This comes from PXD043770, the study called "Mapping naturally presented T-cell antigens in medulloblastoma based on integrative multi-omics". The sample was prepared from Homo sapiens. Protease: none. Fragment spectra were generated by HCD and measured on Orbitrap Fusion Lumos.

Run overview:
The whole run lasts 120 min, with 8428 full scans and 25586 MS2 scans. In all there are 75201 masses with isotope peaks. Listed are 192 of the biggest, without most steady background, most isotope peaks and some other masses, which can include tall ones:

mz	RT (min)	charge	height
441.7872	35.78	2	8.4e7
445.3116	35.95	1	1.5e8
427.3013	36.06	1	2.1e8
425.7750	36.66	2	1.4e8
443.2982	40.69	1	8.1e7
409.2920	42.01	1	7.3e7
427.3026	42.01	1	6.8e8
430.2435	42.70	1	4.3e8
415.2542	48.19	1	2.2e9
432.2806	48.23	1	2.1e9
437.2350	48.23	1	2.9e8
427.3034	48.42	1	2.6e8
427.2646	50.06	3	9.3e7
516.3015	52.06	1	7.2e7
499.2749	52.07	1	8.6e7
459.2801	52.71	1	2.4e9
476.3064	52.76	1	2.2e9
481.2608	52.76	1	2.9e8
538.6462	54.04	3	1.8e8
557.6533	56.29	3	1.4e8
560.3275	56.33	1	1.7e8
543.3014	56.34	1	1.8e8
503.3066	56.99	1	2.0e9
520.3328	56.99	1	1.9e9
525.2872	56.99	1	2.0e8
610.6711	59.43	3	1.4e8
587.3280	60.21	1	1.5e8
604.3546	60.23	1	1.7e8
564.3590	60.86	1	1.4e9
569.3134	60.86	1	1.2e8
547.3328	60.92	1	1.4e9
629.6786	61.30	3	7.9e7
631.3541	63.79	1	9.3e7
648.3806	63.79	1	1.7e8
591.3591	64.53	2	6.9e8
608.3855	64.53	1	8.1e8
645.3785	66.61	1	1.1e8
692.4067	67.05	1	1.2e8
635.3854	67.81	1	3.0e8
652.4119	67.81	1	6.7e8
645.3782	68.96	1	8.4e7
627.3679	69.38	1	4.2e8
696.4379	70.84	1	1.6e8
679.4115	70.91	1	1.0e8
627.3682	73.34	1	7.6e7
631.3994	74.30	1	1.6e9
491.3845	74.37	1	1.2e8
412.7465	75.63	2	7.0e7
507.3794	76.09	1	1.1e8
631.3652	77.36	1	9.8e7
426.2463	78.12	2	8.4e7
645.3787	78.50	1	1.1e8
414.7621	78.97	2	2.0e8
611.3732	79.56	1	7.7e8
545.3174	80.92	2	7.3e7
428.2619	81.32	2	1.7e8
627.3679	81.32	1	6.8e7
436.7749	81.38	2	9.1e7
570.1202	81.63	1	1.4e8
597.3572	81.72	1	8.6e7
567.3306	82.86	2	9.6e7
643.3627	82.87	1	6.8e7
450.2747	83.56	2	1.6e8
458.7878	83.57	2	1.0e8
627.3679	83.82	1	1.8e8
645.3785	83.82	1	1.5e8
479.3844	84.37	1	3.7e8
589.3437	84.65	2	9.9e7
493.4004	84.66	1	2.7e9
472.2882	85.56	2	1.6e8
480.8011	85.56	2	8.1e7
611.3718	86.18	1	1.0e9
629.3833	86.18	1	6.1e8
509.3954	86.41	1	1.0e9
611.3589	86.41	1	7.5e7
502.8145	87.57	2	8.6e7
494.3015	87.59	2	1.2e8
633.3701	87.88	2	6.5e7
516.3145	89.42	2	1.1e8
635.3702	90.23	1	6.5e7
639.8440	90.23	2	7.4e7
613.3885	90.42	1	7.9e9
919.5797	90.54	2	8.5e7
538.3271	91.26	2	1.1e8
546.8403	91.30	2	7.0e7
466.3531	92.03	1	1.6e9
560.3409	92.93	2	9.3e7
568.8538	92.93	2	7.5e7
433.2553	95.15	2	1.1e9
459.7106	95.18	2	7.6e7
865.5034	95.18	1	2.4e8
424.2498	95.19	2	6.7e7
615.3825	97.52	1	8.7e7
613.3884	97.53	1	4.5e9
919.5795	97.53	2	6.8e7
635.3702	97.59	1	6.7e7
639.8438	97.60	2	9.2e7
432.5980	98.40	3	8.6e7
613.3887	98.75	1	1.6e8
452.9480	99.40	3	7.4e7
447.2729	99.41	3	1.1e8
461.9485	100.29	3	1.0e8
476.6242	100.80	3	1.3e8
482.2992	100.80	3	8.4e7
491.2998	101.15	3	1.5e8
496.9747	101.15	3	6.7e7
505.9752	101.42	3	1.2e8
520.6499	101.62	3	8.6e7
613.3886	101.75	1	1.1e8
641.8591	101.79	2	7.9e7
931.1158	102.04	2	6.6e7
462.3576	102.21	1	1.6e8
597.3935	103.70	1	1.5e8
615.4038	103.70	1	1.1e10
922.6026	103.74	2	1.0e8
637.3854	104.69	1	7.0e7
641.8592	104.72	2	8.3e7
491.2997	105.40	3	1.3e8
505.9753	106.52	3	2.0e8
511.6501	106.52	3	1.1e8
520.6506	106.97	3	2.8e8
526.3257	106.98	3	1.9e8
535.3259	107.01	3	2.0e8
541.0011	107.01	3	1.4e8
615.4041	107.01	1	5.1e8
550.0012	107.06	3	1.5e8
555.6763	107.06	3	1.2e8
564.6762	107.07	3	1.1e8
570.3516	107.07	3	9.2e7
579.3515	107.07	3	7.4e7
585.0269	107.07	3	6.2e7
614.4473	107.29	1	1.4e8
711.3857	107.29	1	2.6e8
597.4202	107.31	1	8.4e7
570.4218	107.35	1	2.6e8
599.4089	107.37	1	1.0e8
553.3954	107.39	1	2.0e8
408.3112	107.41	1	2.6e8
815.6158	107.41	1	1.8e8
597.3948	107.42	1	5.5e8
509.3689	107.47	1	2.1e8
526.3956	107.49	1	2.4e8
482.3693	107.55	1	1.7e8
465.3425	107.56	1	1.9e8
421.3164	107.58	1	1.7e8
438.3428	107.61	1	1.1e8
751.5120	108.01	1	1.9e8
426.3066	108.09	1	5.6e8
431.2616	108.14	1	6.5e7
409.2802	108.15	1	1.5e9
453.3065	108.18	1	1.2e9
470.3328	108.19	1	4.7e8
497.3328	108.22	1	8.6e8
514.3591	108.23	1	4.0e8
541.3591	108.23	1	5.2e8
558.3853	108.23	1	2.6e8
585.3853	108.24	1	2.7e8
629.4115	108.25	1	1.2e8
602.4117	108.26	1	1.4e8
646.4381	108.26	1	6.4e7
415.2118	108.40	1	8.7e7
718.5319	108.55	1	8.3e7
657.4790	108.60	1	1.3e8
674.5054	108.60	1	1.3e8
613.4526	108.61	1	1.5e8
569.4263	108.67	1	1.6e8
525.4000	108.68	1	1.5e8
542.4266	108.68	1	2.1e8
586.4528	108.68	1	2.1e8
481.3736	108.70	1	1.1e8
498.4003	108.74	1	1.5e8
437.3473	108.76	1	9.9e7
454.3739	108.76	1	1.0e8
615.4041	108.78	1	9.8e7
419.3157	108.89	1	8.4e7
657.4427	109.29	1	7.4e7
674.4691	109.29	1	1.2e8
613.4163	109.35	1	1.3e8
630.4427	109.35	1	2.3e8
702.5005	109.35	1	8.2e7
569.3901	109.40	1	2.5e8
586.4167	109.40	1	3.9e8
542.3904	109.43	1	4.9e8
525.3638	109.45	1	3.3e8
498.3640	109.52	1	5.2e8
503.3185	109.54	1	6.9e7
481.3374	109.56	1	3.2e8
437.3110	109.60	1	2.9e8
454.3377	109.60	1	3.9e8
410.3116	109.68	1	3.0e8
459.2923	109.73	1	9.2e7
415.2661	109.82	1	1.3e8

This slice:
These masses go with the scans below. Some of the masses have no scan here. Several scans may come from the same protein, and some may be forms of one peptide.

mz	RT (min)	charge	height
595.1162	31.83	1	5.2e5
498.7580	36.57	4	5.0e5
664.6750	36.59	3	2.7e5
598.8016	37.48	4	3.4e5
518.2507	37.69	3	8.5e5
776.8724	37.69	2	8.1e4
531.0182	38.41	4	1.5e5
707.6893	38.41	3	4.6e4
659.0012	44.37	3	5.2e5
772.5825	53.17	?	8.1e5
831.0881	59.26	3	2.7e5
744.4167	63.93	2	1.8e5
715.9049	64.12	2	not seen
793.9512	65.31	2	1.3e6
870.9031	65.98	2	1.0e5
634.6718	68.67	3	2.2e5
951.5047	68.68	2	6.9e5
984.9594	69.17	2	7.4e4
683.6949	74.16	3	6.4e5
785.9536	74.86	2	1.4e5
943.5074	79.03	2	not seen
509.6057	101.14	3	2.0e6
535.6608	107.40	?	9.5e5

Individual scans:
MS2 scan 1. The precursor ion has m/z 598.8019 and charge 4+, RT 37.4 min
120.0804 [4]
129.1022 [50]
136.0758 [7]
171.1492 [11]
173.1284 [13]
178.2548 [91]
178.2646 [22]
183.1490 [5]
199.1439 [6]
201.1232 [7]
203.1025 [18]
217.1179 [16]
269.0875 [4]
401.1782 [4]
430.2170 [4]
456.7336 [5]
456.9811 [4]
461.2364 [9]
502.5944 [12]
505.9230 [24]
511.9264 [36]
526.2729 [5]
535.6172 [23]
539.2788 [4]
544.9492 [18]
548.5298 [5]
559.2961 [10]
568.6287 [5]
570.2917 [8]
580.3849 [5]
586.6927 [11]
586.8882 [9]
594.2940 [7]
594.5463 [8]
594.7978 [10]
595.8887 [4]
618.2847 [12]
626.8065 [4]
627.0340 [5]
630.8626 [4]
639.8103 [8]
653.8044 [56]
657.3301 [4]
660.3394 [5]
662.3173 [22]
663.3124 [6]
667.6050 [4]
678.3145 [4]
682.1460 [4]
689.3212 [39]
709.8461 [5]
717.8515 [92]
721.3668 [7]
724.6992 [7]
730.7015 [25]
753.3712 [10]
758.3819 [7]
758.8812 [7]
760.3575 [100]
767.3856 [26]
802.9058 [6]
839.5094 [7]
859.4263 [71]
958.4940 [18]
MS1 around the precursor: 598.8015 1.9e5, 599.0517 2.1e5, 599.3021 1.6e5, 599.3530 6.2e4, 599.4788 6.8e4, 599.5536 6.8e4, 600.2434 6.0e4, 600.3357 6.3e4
Call: DREQRESYELKVVAADRGSPS, 90%
Protein: Protocadherin-1 (PCDH1, Q08174)
Fragment assignments:
120.0804 [4] none
129.1022 [50] none
136.0758 [7] Y immonium
171.1492 [11] VV-CO internal
173.1284 [13] none
178.2548 [91] none
178.2646 [22] none
183.1490 [5] none
199.1439 [6] VV internal
201.1232 [7] none
203.1025 [18] y2
217.1179 [16] none
269.0875 [4] none
401.1782 [4] b3
430.2170 [4] y9(2+)
456.7336 [5] none
456.9811 [4] none
461.2364 [9] none
502.5944 [12] none
505.9230 [24] none
511.9264 [36] b12(3+)
526.2729 [5] none
535.6172 [23] none
539.2788 [4] none
544.9492 [18] b13(3+)
548.5298 [5] none
559.2961 [10] none
568.6287 [5] b14(3+)
570.2917 [8] none
580.3849 [5] none
586.6927 [11] none
586.8882 [9] none
594.2940 [7] prec-H2O(4+)
594.5463 [8] prec-NH3(4+)
594.7978 [10] prec-NH3(4+) M+1
595.8887 [4] none
618.2847 [12] y6
626.8065 [4] none
627.0340 [5] none
630.8626 [4] none
639.8103 [8] none
653.8044 [56] b10(2+)
657.3301 [4] none
660.3394 [5] none
662.3173 [22] none
663.3124 [6] none
667.6050 [4] none
678.3145 [4] none
682.1460 [4] none
689.3212 [39] y7
709.8461 [5] none
717.8515 [92] b11(2+)
721.3668 [7] none
724.6992 [7] none
730.7015 [25] b19(3+)
753.3712 [10] none
758.3819 [7] b12-H2O(2+)
758.8812 [7] b12-H2O(2+) M+1
760.3575 [100] y8
767.3856 [26] b12(2+)
802.9058 [6] none
839.5094 [7] none
859.4263 [71] y9
958.4940 [18] y10

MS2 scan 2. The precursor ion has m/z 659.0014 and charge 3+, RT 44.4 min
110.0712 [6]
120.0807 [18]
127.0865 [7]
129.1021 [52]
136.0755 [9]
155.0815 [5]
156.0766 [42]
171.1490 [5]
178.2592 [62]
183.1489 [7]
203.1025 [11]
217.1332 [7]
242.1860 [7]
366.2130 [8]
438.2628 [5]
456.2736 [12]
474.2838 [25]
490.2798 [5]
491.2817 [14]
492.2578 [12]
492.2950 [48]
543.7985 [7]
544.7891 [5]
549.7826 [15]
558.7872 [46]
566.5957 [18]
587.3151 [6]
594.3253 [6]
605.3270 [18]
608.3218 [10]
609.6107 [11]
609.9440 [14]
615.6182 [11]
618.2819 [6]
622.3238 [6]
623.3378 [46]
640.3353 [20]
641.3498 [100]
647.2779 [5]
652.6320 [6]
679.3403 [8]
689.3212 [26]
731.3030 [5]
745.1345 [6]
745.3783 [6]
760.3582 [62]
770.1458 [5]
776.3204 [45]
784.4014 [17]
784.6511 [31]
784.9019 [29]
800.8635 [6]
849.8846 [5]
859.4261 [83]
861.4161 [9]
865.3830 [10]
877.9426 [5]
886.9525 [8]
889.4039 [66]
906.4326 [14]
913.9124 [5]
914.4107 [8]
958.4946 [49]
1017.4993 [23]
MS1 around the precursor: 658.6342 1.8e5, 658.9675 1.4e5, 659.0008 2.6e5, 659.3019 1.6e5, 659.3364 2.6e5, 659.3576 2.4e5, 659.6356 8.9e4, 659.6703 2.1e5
Relative to scan 1, this peptide measures about 417.20 Da lighter. Recurring here: scan 1's y2, y6, y7, y8, y9 and y10. Moved by the same mass, divided by the ion's charge: that scan's b12(2+) to 558.79 (b9(2+) here).
Call: [Gln->pyro-Glu]-QRESYELKVVAADRGSPS, 99%
Protein: Protocadherin-1 (PCDH1, Q08174)
Fragment assignments:
110.0712 [6] none
120.0807 [18] none
127.0865 [7] none
129.1021 [52] none
136.0755 [9] Y immonium
155.0815 [5] none
156.0766 [42] none
171.1490 [5] none
178.2592 [62] none
183.1489 [7] none
203.1025 [11] y2
217.1332 [7] none
242.1860 [7] none
366.2130 [8] none
438.2628 [5] none
456.2736 [12] none
474.2838 [25] none
490.2798 [5] none
491.2817 [14] none
492.2578 [12] none
492.2950 [48] none
543.7985 [7] y11(2+)
544.7891 [5] none
549.7826 [15] b9-H2O(2+)
558.7872 [46] b9(2+)
566.5957 [18] none
587.3151 [6] none
594.3253 [6] none
605.3270 [18] none
608.3218 [10] b10(2+)
609.6107 [11] none
609.9440 [14] none
615.6182 [11] none
618.2819 [6] y6
622.3238 [6] none
623.3378 [46] none
640.3353 [20] none
641.3498 [100] none
647.2779 [5] b5
652.6320 [6] none
679.3403 [8] none
689.3212 [26] y7
731.3030 [5] none
745.1345 [6] none
745.3783 [6] none
760.3582 [62] y8
770.1458 [5] none
776.3204 [45] b6
784.4014 [17] none
784.6511 [31] none
784.9019 [29] none
800.8635 [6] none
849.8846 [5] none
859.4261 [83] y9
861.4161 [9] none
865.3830 [10] none
877.9426 [5] b16-H2O(2+)
886.9525 [8] b16(2+)
889.4039 [66] b7
906.4326 [14] none
913.9124 [5] none
914.4107 [8] none
958.4946 [49] y10
1017.4993 [23] b8

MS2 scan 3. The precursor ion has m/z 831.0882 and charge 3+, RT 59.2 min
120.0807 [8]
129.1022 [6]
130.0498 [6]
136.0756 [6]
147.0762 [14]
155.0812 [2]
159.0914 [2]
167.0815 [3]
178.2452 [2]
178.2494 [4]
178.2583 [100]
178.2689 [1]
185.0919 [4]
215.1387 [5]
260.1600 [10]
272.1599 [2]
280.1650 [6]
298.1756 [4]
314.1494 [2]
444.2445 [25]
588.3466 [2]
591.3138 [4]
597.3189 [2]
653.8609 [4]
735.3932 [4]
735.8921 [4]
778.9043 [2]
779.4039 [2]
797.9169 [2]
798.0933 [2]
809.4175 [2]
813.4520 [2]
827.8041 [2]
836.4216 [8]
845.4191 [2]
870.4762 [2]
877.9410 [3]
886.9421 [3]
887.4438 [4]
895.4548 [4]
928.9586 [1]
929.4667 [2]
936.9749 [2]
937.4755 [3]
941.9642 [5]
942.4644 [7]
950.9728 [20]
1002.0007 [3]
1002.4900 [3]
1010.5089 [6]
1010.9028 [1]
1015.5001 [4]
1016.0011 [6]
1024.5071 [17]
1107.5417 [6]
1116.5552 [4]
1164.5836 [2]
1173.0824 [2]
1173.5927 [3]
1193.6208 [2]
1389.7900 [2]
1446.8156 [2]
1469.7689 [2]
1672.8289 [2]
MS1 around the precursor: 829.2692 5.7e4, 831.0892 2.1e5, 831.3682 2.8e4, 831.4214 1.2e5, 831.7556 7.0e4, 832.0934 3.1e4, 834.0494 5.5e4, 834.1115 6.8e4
Call: TTRKTPQGPPEIYSDTQFPSLQ, 99%
Protein: Protein CDV3 homolog (CDV3, Q9UKY7)
Fragment assignments:
120.0807 [8] F immonium
129.1022 [6] none
130.0498 [6] y1-NH3
136.0756 [6] Y immonium
147.0762 [14] y1
155.0812 [2] GP internal
159.0914 [2] none
167.0815 [3] none
178.2452 [2] none
178.2494 [4] none
178.2583 [100] none
178.2689 [1] none
185.0919 [4] b2-H2O
215.1387 [5] none
260.1600 [10] y2
272.1599 [2] none
280.1650 [6] PSL-H2O internal
298.1756 [4] PSL internal
314.1494 [2] none
444.2445 [25] y4
588.3466 [2] b5
591.3138 [4] y5
597.3189 [2] b11(2+)
653.8609 [4] b12(2+)
735.3932 [4] b13(2+)
735.8921 [4] b13(2+) M+1
778.9043 [2] b14(2+)
779.4039 [2] b14(2+) M+1
797.9169 [2] none
798.0933 [2] none
809.4175 [2] none
813.4520 [2] b7
827.8041 [2] none
836.4216 [8] b15(2+)
845.4191 [2] none
870.4762 [2] b8
877.9410 [3] b16-H2O(2+)
886.9421 [3] b16(2+)
887.4438 [4] b16(2+) M+1
895.4548 [4] none
928.9586 [1] none
929.4667 [2] none
936.9749 [2] none
937.4755 [3] none
941.9642 [5] b17-H2O(2+)
942.4644 [7] b17-NH3(2+)
950.9728 [20] b17(2+)
1002.0007 [3] none
1002.4900 [3] none
1010.5089 [6] none
1010.9028 [1] none
1015.5001 [4] b18-H2O(2+)
1016.0011 [6] b18-NH3(2+)
1024.5071 [17] b18(2+)
1107.5417 [6] b20-H2O(2+)
1116.5552 [4] b20(2+)
1164.5836 [2] b21-NH3(2+)
1173.0824 [2] b21(2+)
1173.5927 [3] b21(2+) M+1
1193.6208 [2] b11
1389.7900 [2] none
1446.8156 [2] none
1469.7689 [2] b13
1672.8289 [2] none

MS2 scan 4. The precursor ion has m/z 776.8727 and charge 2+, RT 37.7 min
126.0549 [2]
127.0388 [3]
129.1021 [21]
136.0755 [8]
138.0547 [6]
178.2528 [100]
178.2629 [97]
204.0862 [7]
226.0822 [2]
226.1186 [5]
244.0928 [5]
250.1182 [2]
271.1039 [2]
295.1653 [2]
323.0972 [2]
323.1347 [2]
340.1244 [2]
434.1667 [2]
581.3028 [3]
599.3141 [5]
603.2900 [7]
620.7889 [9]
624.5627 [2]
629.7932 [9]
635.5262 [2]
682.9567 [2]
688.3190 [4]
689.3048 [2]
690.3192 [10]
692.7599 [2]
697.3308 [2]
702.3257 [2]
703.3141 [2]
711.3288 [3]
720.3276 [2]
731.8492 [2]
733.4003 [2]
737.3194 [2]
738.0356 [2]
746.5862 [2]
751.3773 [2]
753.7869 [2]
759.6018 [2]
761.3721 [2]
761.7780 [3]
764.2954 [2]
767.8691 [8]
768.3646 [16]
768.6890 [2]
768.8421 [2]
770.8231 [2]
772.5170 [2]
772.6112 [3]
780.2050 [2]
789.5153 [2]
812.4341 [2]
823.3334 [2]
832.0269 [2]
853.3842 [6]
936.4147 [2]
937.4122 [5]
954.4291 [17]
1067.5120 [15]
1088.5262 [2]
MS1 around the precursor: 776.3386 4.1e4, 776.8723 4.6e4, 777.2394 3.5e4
Call: ENNKLTYSHGNYL, 99%
Protein: Vesicle-associated membrane protein 7 (VAMP7, P51809)
Fragment assignments:
126.0549 [2] none
127.0388 [3] none
129.1021 [21] none
136.0755 [8] Y immonium
138.0547 [6] none
178.2528 [100] none
178.2629 [97] none
204.0862 [7] none
226.0822 [2] b2-H2O
226.1186 [5] none
244.0928 [5] b2
250.1182 [2] none
271.1039 [2] none
295.1653 [2] y2
323.0972 [2] none
323.1347 [2] none
340.1244 [2] b3-H2O
434.1667 [2] none
581.3028 [3] b5-H2O
599.3141 [5] b5
603.2900 [7] y5
620.7889 [9] b11-H2O(2+)
624.5627 [2] none
629.7932 [9] b11(2+)
635.5262 [2] none
682.9567 [2] none
688.3190 [4] none
689.3048 [2] none
690.3192 [10] y6
692.7599 [2] none
697.3308 [2] none
702.3257 [2] b12-H2O(2+)
703.3141 [2] none
711.3288 [3] b12(2+)
720.3276 [2] none
731.8492 [2] none
733.4003 [2] none
737.3194 [2] none
738.0356 [2] none
746.5862 [2] none
751.3773 [2] none
753.7869 [2] none
759.6018 [2] none
761.3721 [2] none
761.7780 [3] none
764.2954 [2] none
767.8691 [8] prec-H2O(2+)
768.3646 [16] prec-NH3(2+)
768.6890 [2] none
768.8421 [2] none
770.8231 [2] none
772.5170 [2] none
772.6112 [3] none
780.2050 [2] none
789.5153 [2] none
812.4341 [2] none
823.3334 [2] none
832.0269 [2] none
853.3842 [6] y7
936.4147 [2] y8-H2O
937.4122 [5] y8-NH3
954.4291 [17] y8
1067.5120 [15] y9
1088.5262 [2] none

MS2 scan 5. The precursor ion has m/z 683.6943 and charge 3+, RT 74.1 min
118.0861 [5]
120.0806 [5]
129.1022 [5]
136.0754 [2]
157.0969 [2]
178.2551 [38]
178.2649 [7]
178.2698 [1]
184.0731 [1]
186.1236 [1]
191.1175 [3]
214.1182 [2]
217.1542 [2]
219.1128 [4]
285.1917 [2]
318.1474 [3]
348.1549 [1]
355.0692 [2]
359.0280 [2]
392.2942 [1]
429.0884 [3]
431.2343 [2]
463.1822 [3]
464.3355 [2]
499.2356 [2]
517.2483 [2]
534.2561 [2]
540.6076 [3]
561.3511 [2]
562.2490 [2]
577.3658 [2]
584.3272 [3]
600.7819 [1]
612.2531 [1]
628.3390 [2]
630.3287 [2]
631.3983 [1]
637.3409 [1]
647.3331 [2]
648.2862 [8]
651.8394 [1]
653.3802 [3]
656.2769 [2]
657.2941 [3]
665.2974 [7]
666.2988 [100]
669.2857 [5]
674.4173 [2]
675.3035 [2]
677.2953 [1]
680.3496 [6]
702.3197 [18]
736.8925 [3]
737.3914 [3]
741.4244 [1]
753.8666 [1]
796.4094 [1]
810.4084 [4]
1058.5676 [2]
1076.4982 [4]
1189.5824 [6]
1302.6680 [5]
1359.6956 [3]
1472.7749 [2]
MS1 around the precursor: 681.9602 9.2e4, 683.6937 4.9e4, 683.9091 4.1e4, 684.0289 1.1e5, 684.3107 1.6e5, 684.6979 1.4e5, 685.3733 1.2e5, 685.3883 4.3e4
Call: FAEDVGSNKGAIIGLM[Oxidation]VGGVV, 99%
Protein: Amyloid-beta precursor protein (APP, P05067)
Fragment assignments:
118.0861 [5] y1
120.0806 [5] F immonium
129.1022 [5] none
136.0754 [2] none
157.0969 [2] none
178.2551 [38] none
178.2649 [7] none
178.2698 [1] none
184.0731 [1] none
186.1236 [1] none
191.1175 [3] a2
214.1182 [2] none
217.1542 [2] y2
219.1128 [4] b2
285.1917 [2] none
318.1474 [3] none
348.1549 [1] b3
355.0692 [2] none
359.0280 [2] none
392.2942 [1] none
429.0884 [3] none
431.2343 [2] none
463.1822 [3] b4
464.3355 [2] none
499.2356 [2] none
517.2483 [2] none
534.2561 [2] a5
540.6076 [3] none
561.3511 [2] none
562.2490 [2] b5
577.3658 [2] none
584.3272 [3] none
600.7819 [1] none
612.2531 [1] none
628.3390 [2] none
630.3287 [2] none
631.3983 [1] none
637.3409 [1] none
647.3331 [2] none
648.2862 [8] none
651.8394 [1] b13(2+)
653.3802 [3] none
656.2769 [2] none
657.2941 [3] none
665.2974 [7] none
666.2988 [100] none
669.2857 [5] none
674.4173 [2] none
675.3035 [2] none
677.2953 [1] none
680.3496 [6] b14(2+)
702.3197 [18] none
736.8925 [3] b15(2+)
737.3914 [3] b15(2+) M+1
741.4244 [1] none
753.8666 [1] none
796.4094 [1] none
810.4084 [4] b16(2+)
1058.5676 [2] none
1076.4982 [4] b11
1189.5824 [6] b12
1302.6680 [5] b13
1359.6956 [3] b14
1472.7749 [2] b15

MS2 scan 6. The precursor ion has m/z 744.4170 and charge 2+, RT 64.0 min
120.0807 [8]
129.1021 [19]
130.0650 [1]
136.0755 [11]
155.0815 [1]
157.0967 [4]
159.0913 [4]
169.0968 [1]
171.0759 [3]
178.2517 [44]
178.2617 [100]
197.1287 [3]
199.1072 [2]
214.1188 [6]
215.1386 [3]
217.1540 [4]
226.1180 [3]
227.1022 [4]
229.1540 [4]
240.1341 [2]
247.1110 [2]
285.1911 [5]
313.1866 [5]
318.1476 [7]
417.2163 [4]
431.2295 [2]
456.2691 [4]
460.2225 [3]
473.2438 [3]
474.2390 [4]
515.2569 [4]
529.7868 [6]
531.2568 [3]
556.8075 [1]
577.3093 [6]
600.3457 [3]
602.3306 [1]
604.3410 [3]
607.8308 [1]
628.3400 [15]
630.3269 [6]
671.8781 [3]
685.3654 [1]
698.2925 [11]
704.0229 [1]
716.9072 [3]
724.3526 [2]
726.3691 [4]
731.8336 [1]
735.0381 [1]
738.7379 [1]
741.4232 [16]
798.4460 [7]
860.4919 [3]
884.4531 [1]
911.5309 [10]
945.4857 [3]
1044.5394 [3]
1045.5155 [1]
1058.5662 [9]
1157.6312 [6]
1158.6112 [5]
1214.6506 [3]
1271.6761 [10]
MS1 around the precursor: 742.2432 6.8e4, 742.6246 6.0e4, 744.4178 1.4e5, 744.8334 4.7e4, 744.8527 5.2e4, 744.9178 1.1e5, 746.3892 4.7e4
Relative to scan 5, this peptide measures about 561.24 Da lighter. Shared peaks include scan 5's y2. Shifted by that mass: scan 5's b11 to 515.26 (b6 here), b12 to 628.34 (b7 here), b13 to 741.42 (b8 here), b14 to 798.45 (b9 here), b15 to 911.53 (b10 here).
Call: GSNKGAIIGLM[Oxidation]VGGVV, 99%
Protein: Amyloid-beta precursor protein (APP, P05067)
Fragment assignments:
120.0807 [8] none
129.1021 [19] none
130.0650 [1] none
136.0755 [11] none
155.0815 [1] none
157.0967 [4] none
159.0913 [4] none
169.0968 [1] none
171.0759 [3] none
178.2517 [44] none
178.2617 [100] none
197.1287 [3] none
199.1072 [2] none
214.1188 [6] VGG internal
215.1386 [3] none
217.1540 [4] y2
226.1180 [3] none
227.1022 [4] none
229.1540 [4] none
240.1341 [2] none
247.1110 [2] none
285.1911 [5] none
313.1866 [5] y4-H2O
318.1476 [7] GLM[Oxidation] internal
417.2163 [4] GLM[Oxidation]V internal
431.2295 [2] IGLM[Oxidation] internal
456.2691 [4] b10(2+)
460.2225 [3] none
473.2438 [3] none
474.2390 [4] none
515.2569 [4] b6
529.7868 [6] b11(2+)
531.2568 [3] none
556.8075 [1] none
577.3093 [6] none
600.3457 [3] a7
602.3306 [1] none
604.3410 [3] none
607.8308 [1] b13(2+)
628.3400 [15] b7
630.3269 [6] none
671.8781 [3] none
685.3654 [1] none
698.2925 [11] none
704.0229 [1] none
716.9072 [3] none
724.3526 [2] none
726.3691 [4] none
731.8336 [1] none
735.0381 [1] none
738.7379 [1] none
741.4232 [16] b8
798.4460 [7] b9
860.4919 [3] y9
884.4531 [1] none
911.5309 [10] b10
945.4857 [3] none
1044.5394 [3] none
1045.5155 [1] none
1058.5662 [9] b11
1157.6312 [6] b12
1158.6112 [5] none
1214.6506 [3] b13
1271.6761 [10] b14

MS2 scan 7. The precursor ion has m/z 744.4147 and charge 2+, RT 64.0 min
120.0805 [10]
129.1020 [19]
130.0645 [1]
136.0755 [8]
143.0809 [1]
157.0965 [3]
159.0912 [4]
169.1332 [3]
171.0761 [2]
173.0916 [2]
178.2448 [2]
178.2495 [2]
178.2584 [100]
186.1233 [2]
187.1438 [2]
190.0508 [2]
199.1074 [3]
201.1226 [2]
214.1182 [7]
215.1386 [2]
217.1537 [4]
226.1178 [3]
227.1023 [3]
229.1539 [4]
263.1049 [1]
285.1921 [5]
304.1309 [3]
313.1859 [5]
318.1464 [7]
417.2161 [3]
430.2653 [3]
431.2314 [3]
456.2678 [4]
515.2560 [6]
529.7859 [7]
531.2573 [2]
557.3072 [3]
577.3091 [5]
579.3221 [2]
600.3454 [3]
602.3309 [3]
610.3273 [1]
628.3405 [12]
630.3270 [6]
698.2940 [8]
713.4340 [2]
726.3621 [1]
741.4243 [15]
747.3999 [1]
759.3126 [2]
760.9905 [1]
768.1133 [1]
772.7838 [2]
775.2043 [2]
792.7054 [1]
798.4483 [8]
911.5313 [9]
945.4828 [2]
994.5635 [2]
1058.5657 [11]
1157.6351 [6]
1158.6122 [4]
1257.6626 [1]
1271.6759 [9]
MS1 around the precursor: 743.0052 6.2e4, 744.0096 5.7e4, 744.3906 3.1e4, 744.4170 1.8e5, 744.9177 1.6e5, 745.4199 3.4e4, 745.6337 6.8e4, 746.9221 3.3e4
Same precursor as scan 6 and at about the same time. Shared peaks include scan 6's b9, b10, b10(2+), b11, b11(2+), b12, b14 and y2.
Call: GSNKGAIIGLM[Oxidation]VGGVV, 99%
Protein: Amyloid-beta precursor protein (APP, P05067)
Fragment assignments:
120.0805 [10] none
129.1020 [19] none
130.0645 [1] none
136.0755 [8] none
143.0809 [1] none
157.0965 [3] none
159.0912 [4] none
169.1332 [3] none
171.0761 [2] none
173.0916 [2] none
178.2448 [2] none
178.2495 [2] none
178.2584 [100] none
186.1233 [2] none
187.1438 [2] none
190.0508 [2] none
199.1074 [3] none
201.1226 [2] none
214.1182 [7] VGG internal
215.1386 [2] none
217.1537 [4] y2
226.1178 [3] none
227.1023 [3] none
229.1539 [4] none
263.1049 [1] none
285.1921 [5] none
304.1309 [3] M[Oxidation]VG internal
313.1859 [5] y4-H2O
318.1464 [7] GLM[Oxidation] internal
417.2161 [3] GLM[Oxidation]V internal
430.2653 [3] y5
431.2314 [3] IGLM[Oxidation] internal
456.2678 [4] b10(2+)
515.2560 [6] b6
529.7859 [7] b11(2+)
531.2573 [2] none
557.3072 [3] none
577.3091 [5] none
579.3221 [2] b12(2+)
600.3454 [3] a7
602.3309 [3] none
610.3273 [1] b7-H2O
628.3405 [12] b7
630.3270 [6] none
698.2940 [8] none
713.4340 [2] a8
726.3621 [1] none
741.4243 [15] b8
747.3999 [1] y8
759.3126 [2] none
760.9905 [1] none
768.1133 [1] none
772.7838 [2] none
775.2043 [2] none
792.7054 [1] none
798.4483 [8] b9
911.5313 [9] b10
945.4828 [2] none
994.5635 [2] b11-CH4SO
1058.5657 [11] b11
1157.6351 [6] b12
1158.6122 [4] none
1257.6626 [1] none
1271.6759 [9] b14

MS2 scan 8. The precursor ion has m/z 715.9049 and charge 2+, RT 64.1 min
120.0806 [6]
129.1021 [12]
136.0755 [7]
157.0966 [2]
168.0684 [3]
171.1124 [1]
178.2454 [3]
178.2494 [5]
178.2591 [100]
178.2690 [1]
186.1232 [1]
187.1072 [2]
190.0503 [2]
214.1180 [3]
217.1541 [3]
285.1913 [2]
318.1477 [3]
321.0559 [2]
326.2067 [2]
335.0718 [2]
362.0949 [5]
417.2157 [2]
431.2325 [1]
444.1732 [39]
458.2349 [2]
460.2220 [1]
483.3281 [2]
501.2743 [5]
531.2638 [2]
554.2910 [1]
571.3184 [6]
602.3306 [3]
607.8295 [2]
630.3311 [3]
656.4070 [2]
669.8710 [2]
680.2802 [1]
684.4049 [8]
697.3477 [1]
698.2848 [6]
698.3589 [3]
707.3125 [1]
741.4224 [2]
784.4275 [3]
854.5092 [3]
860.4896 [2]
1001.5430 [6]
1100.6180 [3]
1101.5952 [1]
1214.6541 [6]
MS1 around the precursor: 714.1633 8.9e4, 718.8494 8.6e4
Against scan 7, the neutral mass is about 57.02 Da lighter. The peaks in common include that scan's y2. Moved by the same mass: that scan's b6 to 458.23 (b5 here), b7 to 571.32 (b6 here), b8 to 684.40 (b7 here), b9 to 741.42 (b8 here), b10 to 854.51 (b9 here).
Call: SNKGAIIGLM[Oxidation]VGGVV, 99%
Protein: Amyloid-beta precursor protein (APP, P05067)
Fragment assignments:
120.0806 [6] none
129.1021 [12] none
136.0755 [7] none
157.0966 [2] none
168.0684 [3] none
171.1124 [1] none
178.2454 [3] none
178.2494 [5] none
178.2591 [100] none
178.2690 [1] none
186.1232 [1] none
187.1072 [2] none
190.0503 [2] none
214.1180 [3] none
217.1541 [3] y2
285.1913 [2] none
318.1477 [3] none
321.0559 [2] none
326.2067 [2] none
335.0718 [2] none
362.0949 [5] none
417.2157 [2] none
431.2325 [1] none
444.1732 [39] none
458.2349 [2] b5
460.2220 [1] none
483.3281 [2] none
501.2743 [5] b10(2+)
531.2638 [2] none
554.2910 [1] b6-NH3
571.3184 [6] b6
602.3306 [3] none
607.8295 [2] b13(2+)
630.3311 [3] none
656.4070 [2] a7
669.8710 [2] none
680.2802 [1] none
684.4049 [8] b7
697.3477 [1] none
698.2848 [6] none
698.3589 [3] none
707.3125 [1] none
741.4224 [2] b8
784.4275 [3] none
854.5092 [3] b9
860.4896 [2] y9
1001.5430 [6] b10
1100.6180 [3] b11
1101.5952 [1] none
1214.6541 [6] b13

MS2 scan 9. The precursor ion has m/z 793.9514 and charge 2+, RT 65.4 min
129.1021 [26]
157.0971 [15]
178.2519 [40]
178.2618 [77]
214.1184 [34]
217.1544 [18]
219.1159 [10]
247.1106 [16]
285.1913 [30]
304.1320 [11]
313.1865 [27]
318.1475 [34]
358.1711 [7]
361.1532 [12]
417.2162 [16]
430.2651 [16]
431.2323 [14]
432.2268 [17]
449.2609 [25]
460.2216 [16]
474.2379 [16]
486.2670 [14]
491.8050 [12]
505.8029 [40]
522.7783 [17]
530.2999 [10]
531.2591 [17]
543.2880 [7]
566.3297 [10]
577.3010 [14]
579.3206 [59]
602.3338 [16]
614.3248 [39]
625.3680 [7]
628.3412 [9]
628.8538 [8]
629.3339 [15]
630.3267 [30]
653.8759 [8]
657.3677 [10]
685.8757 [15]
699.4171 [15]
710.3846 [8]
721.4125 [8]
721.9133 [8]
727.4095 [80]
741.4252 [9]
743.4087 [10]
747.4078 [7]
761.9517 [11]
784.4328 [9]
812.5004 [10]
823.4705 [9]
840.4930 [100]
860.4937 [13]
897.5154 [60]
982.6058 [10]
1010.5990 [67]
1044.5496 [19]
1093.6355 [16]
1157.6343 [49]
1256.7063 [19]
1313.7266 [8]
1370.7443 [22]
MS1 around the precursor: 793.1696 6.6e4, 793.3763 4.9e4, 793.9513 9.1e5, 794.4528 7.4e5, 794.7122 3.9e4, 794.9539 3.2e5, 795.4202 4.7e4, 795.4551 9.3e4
Relative to scan 6, the neutral mass is about 99.07 Da heavier. The peaks in common include scan 6's y2 and y9. Shifted by that mass: that scan's b6 to 614.32 (b7 here), b7 to 727.41 (b8 here), b8 to 840.49 (b9 here), b9 to 897.52 (b10 here), b10 to 1010.60 (b11 here).
Call: VGSNKGAIIGLM[Oxidation]VGGVV, 99%
Protein: Amyloid-beta precursor protein (APP, P05067)
Fragment assignments:
129.1021 [26] a2
157.0971 [15] b2
178.2519 [40] none
178.2618 [77] none
214.1184 [34] VGG internal
217.1544 [18] y2
219.1159 [10] M[Oxidation]V-CO internal
247.1106 [16] M[Oxidation]V internal
285.1913 [30] none
304.1320 [11] M[Oxidation]VG internal
313.1865 [27] y4-H2O
318.1475 [34] GLM[Oxidation] internal
358.1711 [7] b4
361.1532 [12] M[Oxidation]VGG internal
417.2162 [16] GLM[Oxidation]V internal
430.2651 [16] y5
431.2323 [14] IGLM[Oxidation] internal
432.2268 [17] none
449.2609 [25] b10(2+)
460.2216 [16] none
474.2379 [16] none
486.2670 [14] b5
491.8050 [12] none
505.8029 [40] b11(2+)
522.7783 [17] none
530.2999 [10] none
531.2591 [17] none
543.2880 [7] b6
566.3297 [10] none
577.3010 [14] y6
579.3206 [59] b12(2+)
602.3338 [16] none
614.3248 [39] b7
625.3680 [7] none
628.3412 [9] none
628.8538 [8] b13(2+)
629.3339 [15] none
630.3267 [30] none
653.8759 [8] none
657.3677 [10] b14(2+)
685.8757 [15] b15(2+)
699.4171 [15] a8
710.3846 [8] b8-NH3
721.4125 [8] none
721.9133 [8] none
727.4095 [80] b8
741.4252 [9] none
743.4087 [10] none
747.4078 [7] y8
761.9517 [11] prec-CH4SO(2+)
784.4328 [9] none
812.5004 [10] a9
823.4705 [9] b9-NH3
840.4930 [100] b9
860.4937 [13] y9
897.5154 [60] b10
982.6058 [10] a11
1010.5990 [67] b11
1044.5496 [19] none
1093.6355 [16] b12-CH4SO
1157.6343 [49] b12
1256.7063 [19] b13
1313.7266 [8] b14
1370.7443 [22] b15

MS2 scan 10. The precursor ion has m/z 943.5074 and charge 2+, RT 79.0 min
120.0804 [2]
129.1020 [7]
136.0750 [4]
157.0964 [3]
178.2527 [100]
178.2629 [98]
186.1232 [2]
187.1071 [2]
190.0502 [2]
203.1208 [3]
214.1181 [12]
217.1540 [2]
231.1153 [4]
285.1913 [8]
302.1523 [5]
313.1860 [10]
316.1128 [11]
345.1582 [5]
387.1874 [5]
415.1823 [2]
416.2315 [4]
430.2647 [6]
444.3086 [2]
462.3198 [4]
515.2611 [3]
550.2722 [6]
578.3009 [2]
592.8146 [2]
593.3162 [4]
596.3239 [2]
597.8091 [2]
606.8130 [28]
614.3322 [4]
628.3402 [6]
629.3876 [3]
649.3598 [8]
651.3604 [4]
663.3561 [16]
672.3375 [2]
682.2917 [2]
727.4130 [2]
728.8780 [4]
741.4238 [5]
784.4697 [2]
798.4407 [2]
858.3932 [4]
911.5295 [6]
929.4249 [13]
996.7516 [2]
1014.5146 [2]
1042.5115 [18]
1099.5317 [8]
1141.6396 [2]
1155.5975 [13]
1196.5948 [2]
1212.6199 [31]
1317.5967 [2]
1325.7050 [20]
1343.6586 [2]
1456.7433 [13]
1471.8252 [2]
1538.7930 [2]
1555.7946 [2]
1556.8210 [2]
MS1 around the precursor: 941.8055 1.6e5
Relative to scan 9, this peptide measures about 299.11 Da heavier. Recurring here: that scan's y2 and y5. Shifted by that mass, divided by the ion's charge: scan 9's b12 to 1456.74 (b15 here), b12(2+) to 728.88 (b15(2+) here).
Call: AEDVGSNKGAIIGLMVGGVV, 99%
Protein: Amyloid-beta precursor protein (APP, P05067)
Fragment assignments:
120.0804 [2] none
129.1020 [7] none
136.0750 [4] none
157.0964 [3] none
178.2527 [100] none
178.2629 [98] none
186.1232 [2] none
187.1071 [2] none
190.0502 [2] none
203.1208 [3] none
214.1181 [12] VGG internal
217.1540 [2] y2
231.1153 [4] none
285.1913 [8] none
302.1523 [5] GLM internal
313.1860 [10] y4-H2O
316.1128 [11] b3
345.1582 [5] MVGG internal
387.1874 [5] a4
415.1823 [2] b4
416.2315 [4] none
430.2647 [6] y5
444.3086 [2] none
462.3198 [4] none
515.2611 [3] none
550.2722 [6] none
578.3009 [2] b12(2+)
592.8146 [2] none
593.3162 [4] none
596.3239 [2] none
597.8091 [2] b13-H2O(2+)
606.8130 [28] b13(2+)
614.3322 [4] none
628.3402 [6] none
629.3876 [3] none
649.3598 [8] none
651.3604 [4] none
663.3561 [16] b14(2+)
672.3375 [2] none
682.2917 [2] none
727.4130 [2] y16-H2O(2+)
728.8780 [4] b15(2+)
741.4238 [5] none
784.4697 [2] none
798.4407 [2] none
858.3932 [4] b9
911.5295 [6] none
929.4249 [13] b10
996.7516 [2] none
1014.5146 [2] a11
1042.5115 [18] b11
1099.5317 [8] none
1141.6396 [2] none
1155.5975 [13] b12
1196.5948 [2] none
1212.6199 [31] b13
1317.5967 [2] none
1325.7050 [20] b14
1343.6586 [2] none
1456.7433 [13] b15
1471.8252 [2] y16
1538.7930 [2] b16-NH3
1555.7946 [2] none
1556.8210 [2] none

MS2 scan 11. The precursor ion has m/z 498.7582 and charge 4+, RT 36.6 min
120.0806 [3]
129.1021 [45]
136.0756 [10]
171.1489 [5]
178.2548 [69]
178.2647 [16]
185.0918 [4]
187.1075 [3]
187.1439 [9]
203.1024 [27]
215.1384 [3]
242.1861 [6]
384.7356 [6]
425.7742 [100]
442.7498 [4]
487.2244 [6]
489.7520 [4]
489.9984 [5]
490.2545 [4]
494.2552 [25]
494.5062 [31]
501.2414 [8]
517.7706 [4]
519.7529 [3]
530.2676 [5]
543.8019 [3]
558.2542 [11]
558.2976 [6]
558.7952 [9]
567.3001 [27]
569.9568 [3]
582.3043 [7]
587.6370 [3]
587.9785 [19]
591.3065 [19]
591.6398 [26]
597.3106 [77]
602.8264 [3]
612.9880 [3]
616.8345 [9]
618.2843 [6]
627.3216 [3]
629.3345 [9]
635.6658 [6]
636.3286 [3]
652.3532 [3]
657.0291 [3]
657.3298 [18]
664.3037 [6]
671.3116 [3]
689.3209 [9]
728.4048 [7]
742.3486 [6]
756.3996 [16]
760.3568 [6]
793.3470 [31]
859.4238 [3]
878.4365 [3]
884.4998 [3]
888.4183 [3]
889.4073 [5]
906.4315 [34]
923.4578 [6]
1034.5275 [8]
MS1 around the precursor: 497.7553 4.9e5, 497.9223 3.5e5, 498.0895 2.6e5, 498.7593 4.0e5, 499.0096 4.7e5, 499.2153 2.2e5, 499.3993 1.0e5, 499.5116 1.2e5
Compared with scan 2, this peptide measures about 17.02 Da heavier. The peaks in common include that scan's y2, y6, y7, y8, y9 and y11(2+). Shifted by that mass, divided by the ion's charge: scan 2's b5 to 664.30, b6 to 793.35, b7 to 906.43, b8 to 1034.53, b9(2+) to 567.30.
Call: QRESYELKVVAADRGSPS, 99%
Protein: Protocadherin-1 (PCDH1, Q08174)
Fragment assignments:
120.0806 [3] none
129.1021 [45] none
136.0756 [10] Y immonium
171.1489 [5] none
178.2548 [69] none
178.2647 [16] none
185.0918 [4] y2-H2O
187.1075 [3] none
187.1439 [9] none
203.1024 [27] y2
215.1384 [3] none
242.1861 [6] LK internal
384.7356 [6] none
425.7742 [100] none
442.7498 [4] none
487.2244 [6] none
489.7520 [4] none
489.9984 [5] none
490.2545 [4] none
494.2552 [25] prec-H2O(4+)
494.5062 [31] prec-NH3(4+)
501.2414 [8] b4
517.7706 [4] b8(2+)
519.7529 [3] none
530.2676 [5] none
543.8019 [3] y11(2+)
558.2542 [11] none
558.2976 [6] b9-H2O(2+)
558.7952 [9] none
567.3001 [27] b9(2+)
569.9568 [3] y16(3+)
582.3043 [7] none
587.6370 [3] none
587.9785 [19] none
591.3065 [19] none
591.6398 [26] none
597.3106 [77] b16(3+)
602.8264 [3] none
612.9880 [3] none
616.8345 [9] b10(2+)
618.2843 [6] y6
627.3216 [3] none
629.3345 [9] none
635.6658 [6] none
636.3286 [3] none
652.3532 [3] b11(2+)
657.0291 [3] none
657.3298 [18] none
664.3037 [6] b5
671.3116 [3] y7-H2O
689.3209 [9] y7
728.4048 [7] none
742.3486 [6] y8-H2O
756.3996 [16] none
760.3568 [6] y8
793.3470 [31] b6
859.4238 [3] y9
878.4365 [3] a7
884.4998 [3] none
888.4183 [3] b7-H2O
889.4073 [5] b7-NH3
906.4315 [34] b7
923.4578 [6] none
1034.5275 [8] b8

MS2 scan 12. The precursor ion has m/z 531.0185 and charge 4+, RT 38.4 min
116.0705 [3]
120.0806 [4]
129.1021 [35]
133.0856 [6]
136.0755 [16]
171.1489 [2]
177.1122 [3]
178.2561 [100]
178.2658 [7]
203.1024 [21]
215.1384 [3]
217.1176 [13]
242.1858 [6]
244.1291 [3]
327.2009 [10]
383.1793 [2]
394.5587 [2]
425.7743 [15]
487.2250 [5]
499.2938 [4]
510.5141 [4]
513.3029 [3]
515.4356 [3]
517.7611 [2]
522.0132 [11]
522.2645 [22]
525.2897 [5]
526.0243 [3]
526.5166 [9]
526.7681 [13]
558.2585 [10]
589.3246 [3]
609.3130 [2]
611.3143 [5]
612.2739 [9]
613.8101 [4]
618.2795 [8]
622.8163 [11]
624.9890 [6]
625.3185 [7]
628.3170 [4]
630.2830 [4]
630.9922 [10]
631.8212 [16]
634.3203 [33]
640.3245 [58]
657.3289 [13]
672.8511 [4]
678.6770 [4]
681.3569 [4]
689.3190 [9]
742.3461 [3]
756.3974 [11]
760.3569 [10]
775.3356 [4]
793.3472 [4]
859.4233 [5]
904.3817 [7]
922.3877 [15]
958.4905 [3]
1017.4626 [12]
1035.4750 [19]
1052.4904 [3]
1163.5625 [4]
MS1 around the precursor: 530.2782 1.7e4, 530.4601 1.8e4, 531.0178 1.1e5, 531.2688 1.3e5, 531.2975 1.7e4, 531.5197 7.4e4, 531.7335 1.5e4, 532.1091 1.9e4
Compared with scan 11, this peptide measures about 129.04 Da heavier. Shared peaks include that scan's y2, y6, y7, y8 and y9. Shifted by that mass: scan 11's b4 to 630.28 (b5 here), b5 to 793.35 (b6 here), b6 to 922.39 (b7 here), b7 to 1035.48 (b8 here), b8 to 1163.56 (b9 here).
Call: EQRESYELKVVAADRGSPS, 99%
Protein: Protocadherin-1 (PCDH1, Q08174)
Fragment assignments:
116.0705 [3] none
120.0806 [4] none
129.1021 [35] none
133.0856 [6] none
136.0755 [16] Y immonium
171.1489 [2] none
177.1122 [3] none
178.2561 [100] none
178.2658 [7] none
203.1024 [21] y2
215.1384 [3] none
217.1176 [13] none
242.1858 [6] LK internal
244.1291 [3] none
327.2009 [10] none
383.1793 [2] none
394.5587 [2] none
425.7743 [15] none
487.2250 [5] none
499.2938 [4] none
510.5141 [4] none
513.3029 [3] none
515.4356 [3] none
517.7611 [2] none
522.0132 [11] none
522.2645 [22] none
525.2897 [5] none
526.0243 [3] none
526.5166 [9] prec-H2O(4+)
526.7681 [13] prec-NH3(4+)
558.2585 [10] none
589.3246 [3] none
609.3130 [2] none
611.3143 [5] b16(3+)
612.2739 [9] b5-H2O
613.8101 [4] none
618.2795 [8] y6
622.8163 [11] b10-H2O(2+)
624.9890 [6] none
625.3185 [7] none
628.3170 [4] none
630.2830 [4] b5
630.9922 [10] none
631.8212 [16] b10(2+)
634.3203 [33] none
640.3245 [58] b17(3+)
657.3289 [13] none
672.8511 [4] none
678.6770 [4] none
681.3569 [4] b11(2+)
689.3190 [9] y7
742.3461 [3] y8-H2O
756.3974 [11] none
760.3569 [10] y8
775.3356 [4] b6-H2O
793.3472 [4] b6
859.4233 [5] y9
904.3817 [7] b7-H2O
922.3877 [15] b7
958.4905 [3] y10
1017.4626 [12] b8-H2O
1035.4750 [19] b8
1052.4904 [3] none
1163.5625 [4] b9

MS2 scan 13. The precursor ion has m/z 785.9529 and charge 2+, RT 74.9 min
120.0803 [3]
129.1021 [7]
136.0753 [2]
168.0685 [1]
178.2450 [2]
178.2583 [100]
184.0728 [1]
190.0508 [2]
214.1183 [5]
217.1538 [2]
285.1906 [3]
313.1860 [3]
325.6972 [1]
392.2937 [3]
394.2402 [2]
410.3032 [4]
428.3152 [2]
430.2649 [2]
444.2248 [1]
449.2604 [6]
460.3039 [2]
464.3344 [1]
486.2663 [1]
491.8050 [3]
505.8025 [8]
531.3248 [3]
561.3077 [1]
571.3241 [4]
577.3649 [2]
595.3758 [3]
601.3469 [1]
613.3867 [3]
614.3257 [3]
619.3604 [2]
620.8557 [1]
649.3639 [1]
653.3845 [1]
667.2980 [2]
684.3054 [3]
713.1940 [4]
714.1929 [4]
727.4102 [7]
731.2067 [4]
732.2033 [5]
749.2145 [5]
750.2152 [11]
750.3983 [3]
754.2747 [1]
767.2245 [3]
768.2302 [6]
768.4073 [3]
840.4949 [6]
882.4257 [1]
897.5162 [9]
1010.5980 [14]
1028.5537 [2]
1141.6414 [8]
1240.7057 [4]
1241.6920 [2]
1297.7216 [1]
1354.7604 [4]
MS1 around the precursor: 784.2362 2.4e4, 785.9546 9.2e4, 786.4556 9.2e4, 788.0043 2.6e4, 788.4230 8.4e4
Compared with scan 9, this peptide measures about 16.00 Da lighter. Recurring here: that scan's b8, b9, b10, b10(2+), b11, b11(2+), y2 and y5. Shifted by that mass, divided by the ion's charge: scan 9's b12 to 1141.64, b12(2+) to 571.32, b13 to 1240.71, b13(2+) to 620.86, b14 to 1297.72.
Call: VGSNKGAIIGLMVGGVV, 99%
Protein: Amyloid-beta precursor protein (APP, P05067)
Fragment assignments:
120.0803 [3] none
129.1021 [7] a2
136.0753 [2] none
168.0685 [1] none
178.2450 [2] none
178.2583 [100] none
184.0728 [1] none
190.0508 [2] none
214.1183 [5] VGG internal
217.1538 [2] y2
285.1906 [3] none
313.1860 [3] y4-H2O
325.6972 [1] none
392.2937 [3] none
394.2402 [2] none
410.3032 [4] none
428.3152 [2] none
430.2649 [2] y5
444.2248 [1] none
449.2604 [6] b10(2+)
460.3039 [2] none
464.3344 [1] none
486.2663 [1] b5
491.8050 [3] none
505.8025 [8] b11(2+)
531.3248 [3] none
561.3077 [1] y6
571.3241 [4] b12(2+)
577.3649 [2] none
595.3758 [3] none
601.3469 [1] none
613.3867 [3] none
614.3257 [3] b7
619.3604 [2] none
620.8557 [1] b13(2+)
649.3639 [1] b14(2+)
653.3845 [1] none
667.2980 [2] none
684.3054 [3] none
713.1940 [4] none
714.1929 [4] none
727.4102 [7] b8
731.2067 [4] none
732.2033 [5] none
749.2145 [5] none
750.2152 [11] none
750.3983 [3] none
754.2747 [1] none
767.2245 [3] none
768.2302 [6] none
768.4073 [3] none
840.4949 [6] b9
882.4257 [1] none
897.5162 [9] b10
1010.5980 [14] b11
1028.5537 [2] none
1141.6414 [8] b12
1240.7057 [4] b13
1241.6920 [2] none
1297.7216 [1] b14
1354.7604 [4] b15

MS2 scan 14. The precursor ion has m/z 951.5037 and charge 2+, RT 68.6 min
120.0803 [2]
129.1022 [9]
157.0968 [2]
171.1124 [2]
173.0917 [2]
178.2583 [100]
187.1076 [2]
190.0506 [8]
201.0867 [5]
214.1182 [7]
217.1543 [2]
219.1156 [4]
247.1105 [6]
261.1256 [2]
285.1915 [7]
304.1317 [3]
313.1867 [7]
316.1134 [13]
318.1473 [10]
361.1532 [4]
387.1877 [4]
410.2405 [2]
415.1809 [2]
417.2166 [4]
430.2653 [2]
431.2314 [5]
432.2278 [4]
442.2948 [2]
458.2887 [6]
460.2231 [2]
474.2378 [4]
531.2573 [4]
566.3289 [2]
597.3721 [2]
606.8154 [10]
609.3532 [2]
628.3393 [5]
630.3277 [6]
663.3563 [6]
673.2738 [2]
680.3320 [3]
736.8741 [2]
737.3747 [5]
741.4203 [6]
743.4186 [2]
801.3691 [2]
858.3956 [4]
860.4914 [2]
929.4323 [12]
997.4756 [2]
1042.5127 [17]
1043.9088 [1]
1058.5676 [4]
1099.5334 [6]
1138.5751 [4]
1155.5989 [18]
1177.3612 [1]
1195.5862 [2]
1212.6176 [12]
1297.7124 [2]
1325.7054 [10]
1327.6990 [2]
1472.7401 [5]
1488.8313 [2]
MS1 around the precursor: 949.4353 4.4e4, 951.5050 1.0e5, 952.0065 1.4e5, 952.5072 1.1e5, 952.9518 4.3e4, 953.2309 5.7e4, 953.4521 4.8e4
Compared with scan 10, the neutral mass is about 15.99 Da heavier. Shared peaks include scan 10's b11, b12, b13, b13(2+), b14, b14(2+), y2 and y5. Moved by the same mass, divided by the ion's charge: scan 10's b15 to 1472.74, b15(2+) to 736.87.
Call: AEDVGSNKGAIIGLM[Oxidation]VGGVV, 99%
Protein: Amyloid-beta precursor protein (APP, P05067)
Fragment assignments:
120.0803 [2] none
129.1022 [9] none
157.0968 [2] none
171.1124 [2] none
173.0917 [2] a2
178.2583 [100] none
187.1076 [2] none
190.0506 [8] none
201.0867 [5] b2
214.1182 [7] VGG internal
217.1543 [2] y2
219.1156 [4] none
247.1105 [6] none
261.1256 [2] none
285.1915 [7] none
304.1317 [3] M[Oxidation]VG internal
313.1867 [7] y4-H2O
316.1134 [13] b3
318.1473 [10] GLM[Oxidation] internal
361.1532 [4] M[Oxidation]VGG internal
387.1877 [4] a4
410.2405 [2] none
415.1809 [2] b4
417.2166 [4] GLM[Oxidation]V internal
430.2653 [2] y5
431.2314 [5] IGLM[Oxidation] internal
432.2278 [4] none
442.2948 [2] none
458.2887 [6] none
460.2231 [2] none
474.2378 [4] none
531.2573 [4] none
566.3289 [2] none
597.3721 [2] none
606.8154 [10] b13(2+)
609.3532 [2] none
628.3393 [5] none
630.3277 [6] none
663.3563 [6] b14(2+)
673.2738 [2] b7
680.3320 [3] none
736.8741 [2] b15(2+)
737.3747 [5] none
741.4203 [6] none
743.4186 [2] none
801.3691 [2] b8
858.3956 [4] b9
860.4914 [2] y9
929.4323 [12] b10
997.4756 [2] none
1042.5127 [17] b11
1043.9088 [1] none
1058.5676 [4] none
1099.5334 [6] none
1138.5751 [4] b12-NH3
1155.5989 [18] b12
1177.3612 [1] none
1195.5862 [2] b13-NH3
1212.6176 [12] b13
1297.7124 [2] a14
1325.7054 [10] b14
1327.6990 [2] none
1472.7401 [5] b15
1488.8313 [2] none

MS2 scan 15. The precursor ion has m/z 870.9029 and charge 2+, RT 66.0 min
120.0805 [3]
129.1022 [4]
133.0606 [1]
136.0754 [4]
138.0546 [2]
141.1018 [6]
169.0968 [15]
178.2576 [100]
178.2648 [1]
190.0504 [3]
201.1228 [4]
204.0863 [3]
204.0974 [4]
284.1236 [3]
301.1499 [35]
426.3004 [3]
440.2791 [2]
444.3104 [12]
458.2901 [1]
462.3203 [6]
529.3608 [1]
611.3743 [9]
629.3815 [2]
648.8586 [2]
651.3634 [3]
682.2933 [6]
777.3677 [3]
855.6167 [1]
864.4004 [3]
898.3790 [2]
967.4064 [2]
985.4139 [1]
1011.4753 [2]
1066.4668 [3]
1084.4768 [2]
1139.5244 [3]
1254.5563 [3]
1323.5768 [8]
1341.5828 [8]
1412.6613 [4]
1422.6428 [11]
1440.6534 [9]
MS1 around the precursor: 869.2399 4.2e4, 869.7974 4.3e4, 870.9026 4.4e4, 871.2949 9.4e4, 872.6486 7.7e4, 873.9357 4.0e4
Call: DLQPWHSFGADSVPAN, 99%
Protein: Amyloid-beta precursor protein (APP, P05067)
Fragment assignments:
120.0805 [3] F immonium
129.1022 [4] none
133.0606 [1] y1
136.0754 [4] none
138.0546 [2] none
141.1018 [6] none
169.0968 [15] none
178.2576 [100] none
178.2648 [1] none
190.0504 [3] none
201.1228 [4] a2
204.0863 [3] none
204.0974 [4] y2
284.1236 [3] y3-NH3
301.1499 [35] y3
426.3004 [3] none
440.2791 [2] none
444.3104 [12] none
458.2901 [1] none
462.3203 [6] none
529.3608 [1] none
611.3743 [9] none
629.3815 [2] none
648.8586 [2] none
651.3634 [3] none
682.2933 [6] none
777.3677 [3] b6
855.6167 [1] none
864.4004 [3] b7
898.3790 [2] none
967.4064 [2] none
985.4139 [1] none
1011.4753 [2] b8
1066.4668 [3] none
1084.4768 [2] y11-NH3
1139.5244 [3] b10
1254.5563 [3] b11
1323.5768 [8] b12-H2O
1341.5828 [8] b12
1412.6613 [4] a13
1422.6428 [11] b13-H2O
1440.6534 [9] b13

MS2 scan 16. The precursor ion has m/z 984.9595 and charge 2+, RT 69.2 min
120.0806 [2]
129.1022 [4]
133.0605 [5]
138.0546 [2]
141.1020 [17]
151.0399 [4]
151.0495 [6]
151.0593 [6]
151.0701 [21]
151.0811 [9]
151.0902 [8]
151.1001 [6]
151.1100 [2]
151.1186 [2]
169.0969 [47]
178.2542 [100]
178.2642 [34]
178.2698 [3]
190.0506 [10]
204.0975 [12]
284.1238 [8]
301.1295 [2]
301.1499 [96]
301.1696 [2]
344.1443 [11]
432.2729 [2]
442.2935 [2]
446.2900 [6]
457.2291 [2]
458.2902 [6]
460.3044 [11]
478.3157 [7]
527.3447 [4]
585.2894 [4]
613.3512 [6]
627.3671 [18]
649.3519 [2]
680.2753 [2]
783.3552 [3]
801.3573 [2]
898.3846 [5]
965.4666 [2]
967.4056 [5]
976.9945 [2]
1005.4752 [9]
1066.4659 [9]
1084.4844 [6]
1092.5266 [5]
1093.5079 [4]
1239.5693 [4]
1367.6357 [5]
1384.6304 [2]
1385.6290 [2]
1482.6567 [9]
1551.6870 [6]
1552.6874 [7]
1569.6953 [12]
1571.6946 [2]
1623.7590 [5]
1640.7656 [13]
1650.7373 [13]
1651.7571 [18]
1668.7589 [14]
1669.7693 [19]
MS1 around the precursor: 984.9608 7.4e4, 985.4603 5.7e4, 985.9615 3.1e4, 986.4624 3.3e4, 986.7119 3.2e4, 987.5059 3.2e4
Compared with scan 15, the neutral mass is about 228.11 Da heavier. Shared peaks include that scan's y1, y2 and y3. Moved by the same mass: that scan's b6 to 1005.48 (b8 here), b8 to 1239.57 (b10 here), b10 to 1367.64 (b12 here), b11 to 1482.66 (b13 here), b12 to 1569.70 (b14 here).
Call: LDDLQPWHSFGADSVPAN, 99%
Protein: Amyloid-beta precursor protein (APP, P05067)
Fragment assignments:
120.0806 [2] F immonium
129.1022 [4] none
133.0605 [5] y1
138.0546 [2] none
141.1020 [17] none
151.0399 [4] none
151.0495 [6] none
151.0593 [6] none
151.0701 [21] none
151.0811 [9] none
151.0902 [8] none
151.1001 [6] none
151.1100 [2] none
151.1186 [2] none
169.0969 [47] none
178.2542 [100] none
178.2642 [34] none
178.2698 [3] none
190.0506 [10] none
204.0975 [12] y2
284.1238 [8] y3-NH3
301.1295 [2] none
301.1499 [96] y3
301.1696 [2] none
344.1443 [11] b3
432.2729 [2] none
442.2935 [2] none
446.2900 [6] none
457.2291 [2] b4
458.2902 [6] none
460.3044 [11] none
478.3157 [7] none
527.3447 [4] none
585.2894 [4] b5
613.3512 [6] none
627.3671 [18] none
649.3519 [2] none
680.2753 [2] none
783.3552 [3] none
801.3573 [2] none
898.3846 [5] none
965.4666 [2] none
967.4056 [5] none
976.9945 [2] none
1005.4752 [9] b8
1066.4659 [9] none
1084.4844 [6] none
1092.5266 [5] none
1093.5079 [4] none
1239.5693 [4] b10
1367.6357 [5] b12
1384.6304 [2] y13
1385.6290 [2] y13 M+1
1482.6567 [9] b13
1551.6870 [6] b14-H2O
1552.6874 [7] b14-H2O M+1
1569.6953 [12] b14
1571.6946 [2] none
1623.7590 [5] none
1640.7656 [13] a15
1650.7373 [13] b15-H2O
1651.7571 [18] none
1668.7589 [14] b15
1669.7693 [19] b15 M+1

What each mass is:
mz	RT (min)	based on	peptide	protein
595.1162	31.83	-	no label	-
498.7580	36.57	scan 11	QRESYELKVVAADRGSPS	PCDH1
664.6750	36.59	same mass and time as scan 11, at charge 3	QRESYELKVVAADRGSPS	PCDH1
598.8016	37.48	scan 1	DREQRESYELKVVAADRGSPS	PCDH1
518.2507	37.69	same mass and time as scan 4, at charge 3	ENNKLTYSHGNYL	VAMP7
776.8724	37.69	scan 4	ENNKLTYSHGNYL	VAMP7
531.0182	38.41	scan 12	EQRESYELKVVAADRGSPS	PCDH1
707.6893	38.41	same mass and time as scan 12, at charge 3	EQRESYELKVVAADRGSPS	PCDH1
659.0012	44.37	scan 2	[Gln->pyro-Glu]-QRESYELKVVAADRGSPS	PCDH1
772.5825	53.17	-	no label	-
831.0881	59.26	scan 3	TTRKTPQGPPEIYSDTQFPSLQ	CDV3
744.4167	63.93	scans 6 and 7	GSNKGAIIGLM[Oxidation]VGGVV	APP
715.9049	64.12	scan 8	SNKGAIIGLM[Oxidation]VGGVV	APP
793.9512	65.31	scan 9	VGSNKGAIIGLM[Oxidation]VGGVV	APP
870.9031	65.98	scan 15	DLQPWHSFGADSVPAN	APP
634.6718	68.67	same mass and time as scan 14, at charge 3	AEDVGSNKGAIIGLM[Oxidation]VGGVV	APP
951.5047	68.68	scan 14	AEDVGSNKGAIIGLM[Oxidation]VGGVV	APP
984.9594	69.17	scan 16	LDDLQPWHSFGADSVPAN	APP
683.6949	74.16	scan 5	FAEDVGSNKGAIIGLM[Oxidation]VGGVV	APP
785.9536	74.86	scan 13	VGSNKGAIIGLMVGGVV	APP
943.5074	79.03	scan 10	AEDVGSNKGAIIGLMVGGVV	APP
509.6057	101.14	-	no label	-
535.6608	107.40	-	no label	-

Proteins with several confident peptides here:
- Scans 1, 2, 11 and 12: 3 peptides of Protocadherin-1 (PCDH1, Q08174). These scans cover residues 571-591 of its 1060 residues.
- Scans 5, 6, 7, 8, 9, 10, 13, 14, 15 and 16: 7 peptides of Amyloid-beta precursor protein (APP, P05067). These scans cover residues 615-632 and 691-711 of its 770 residues.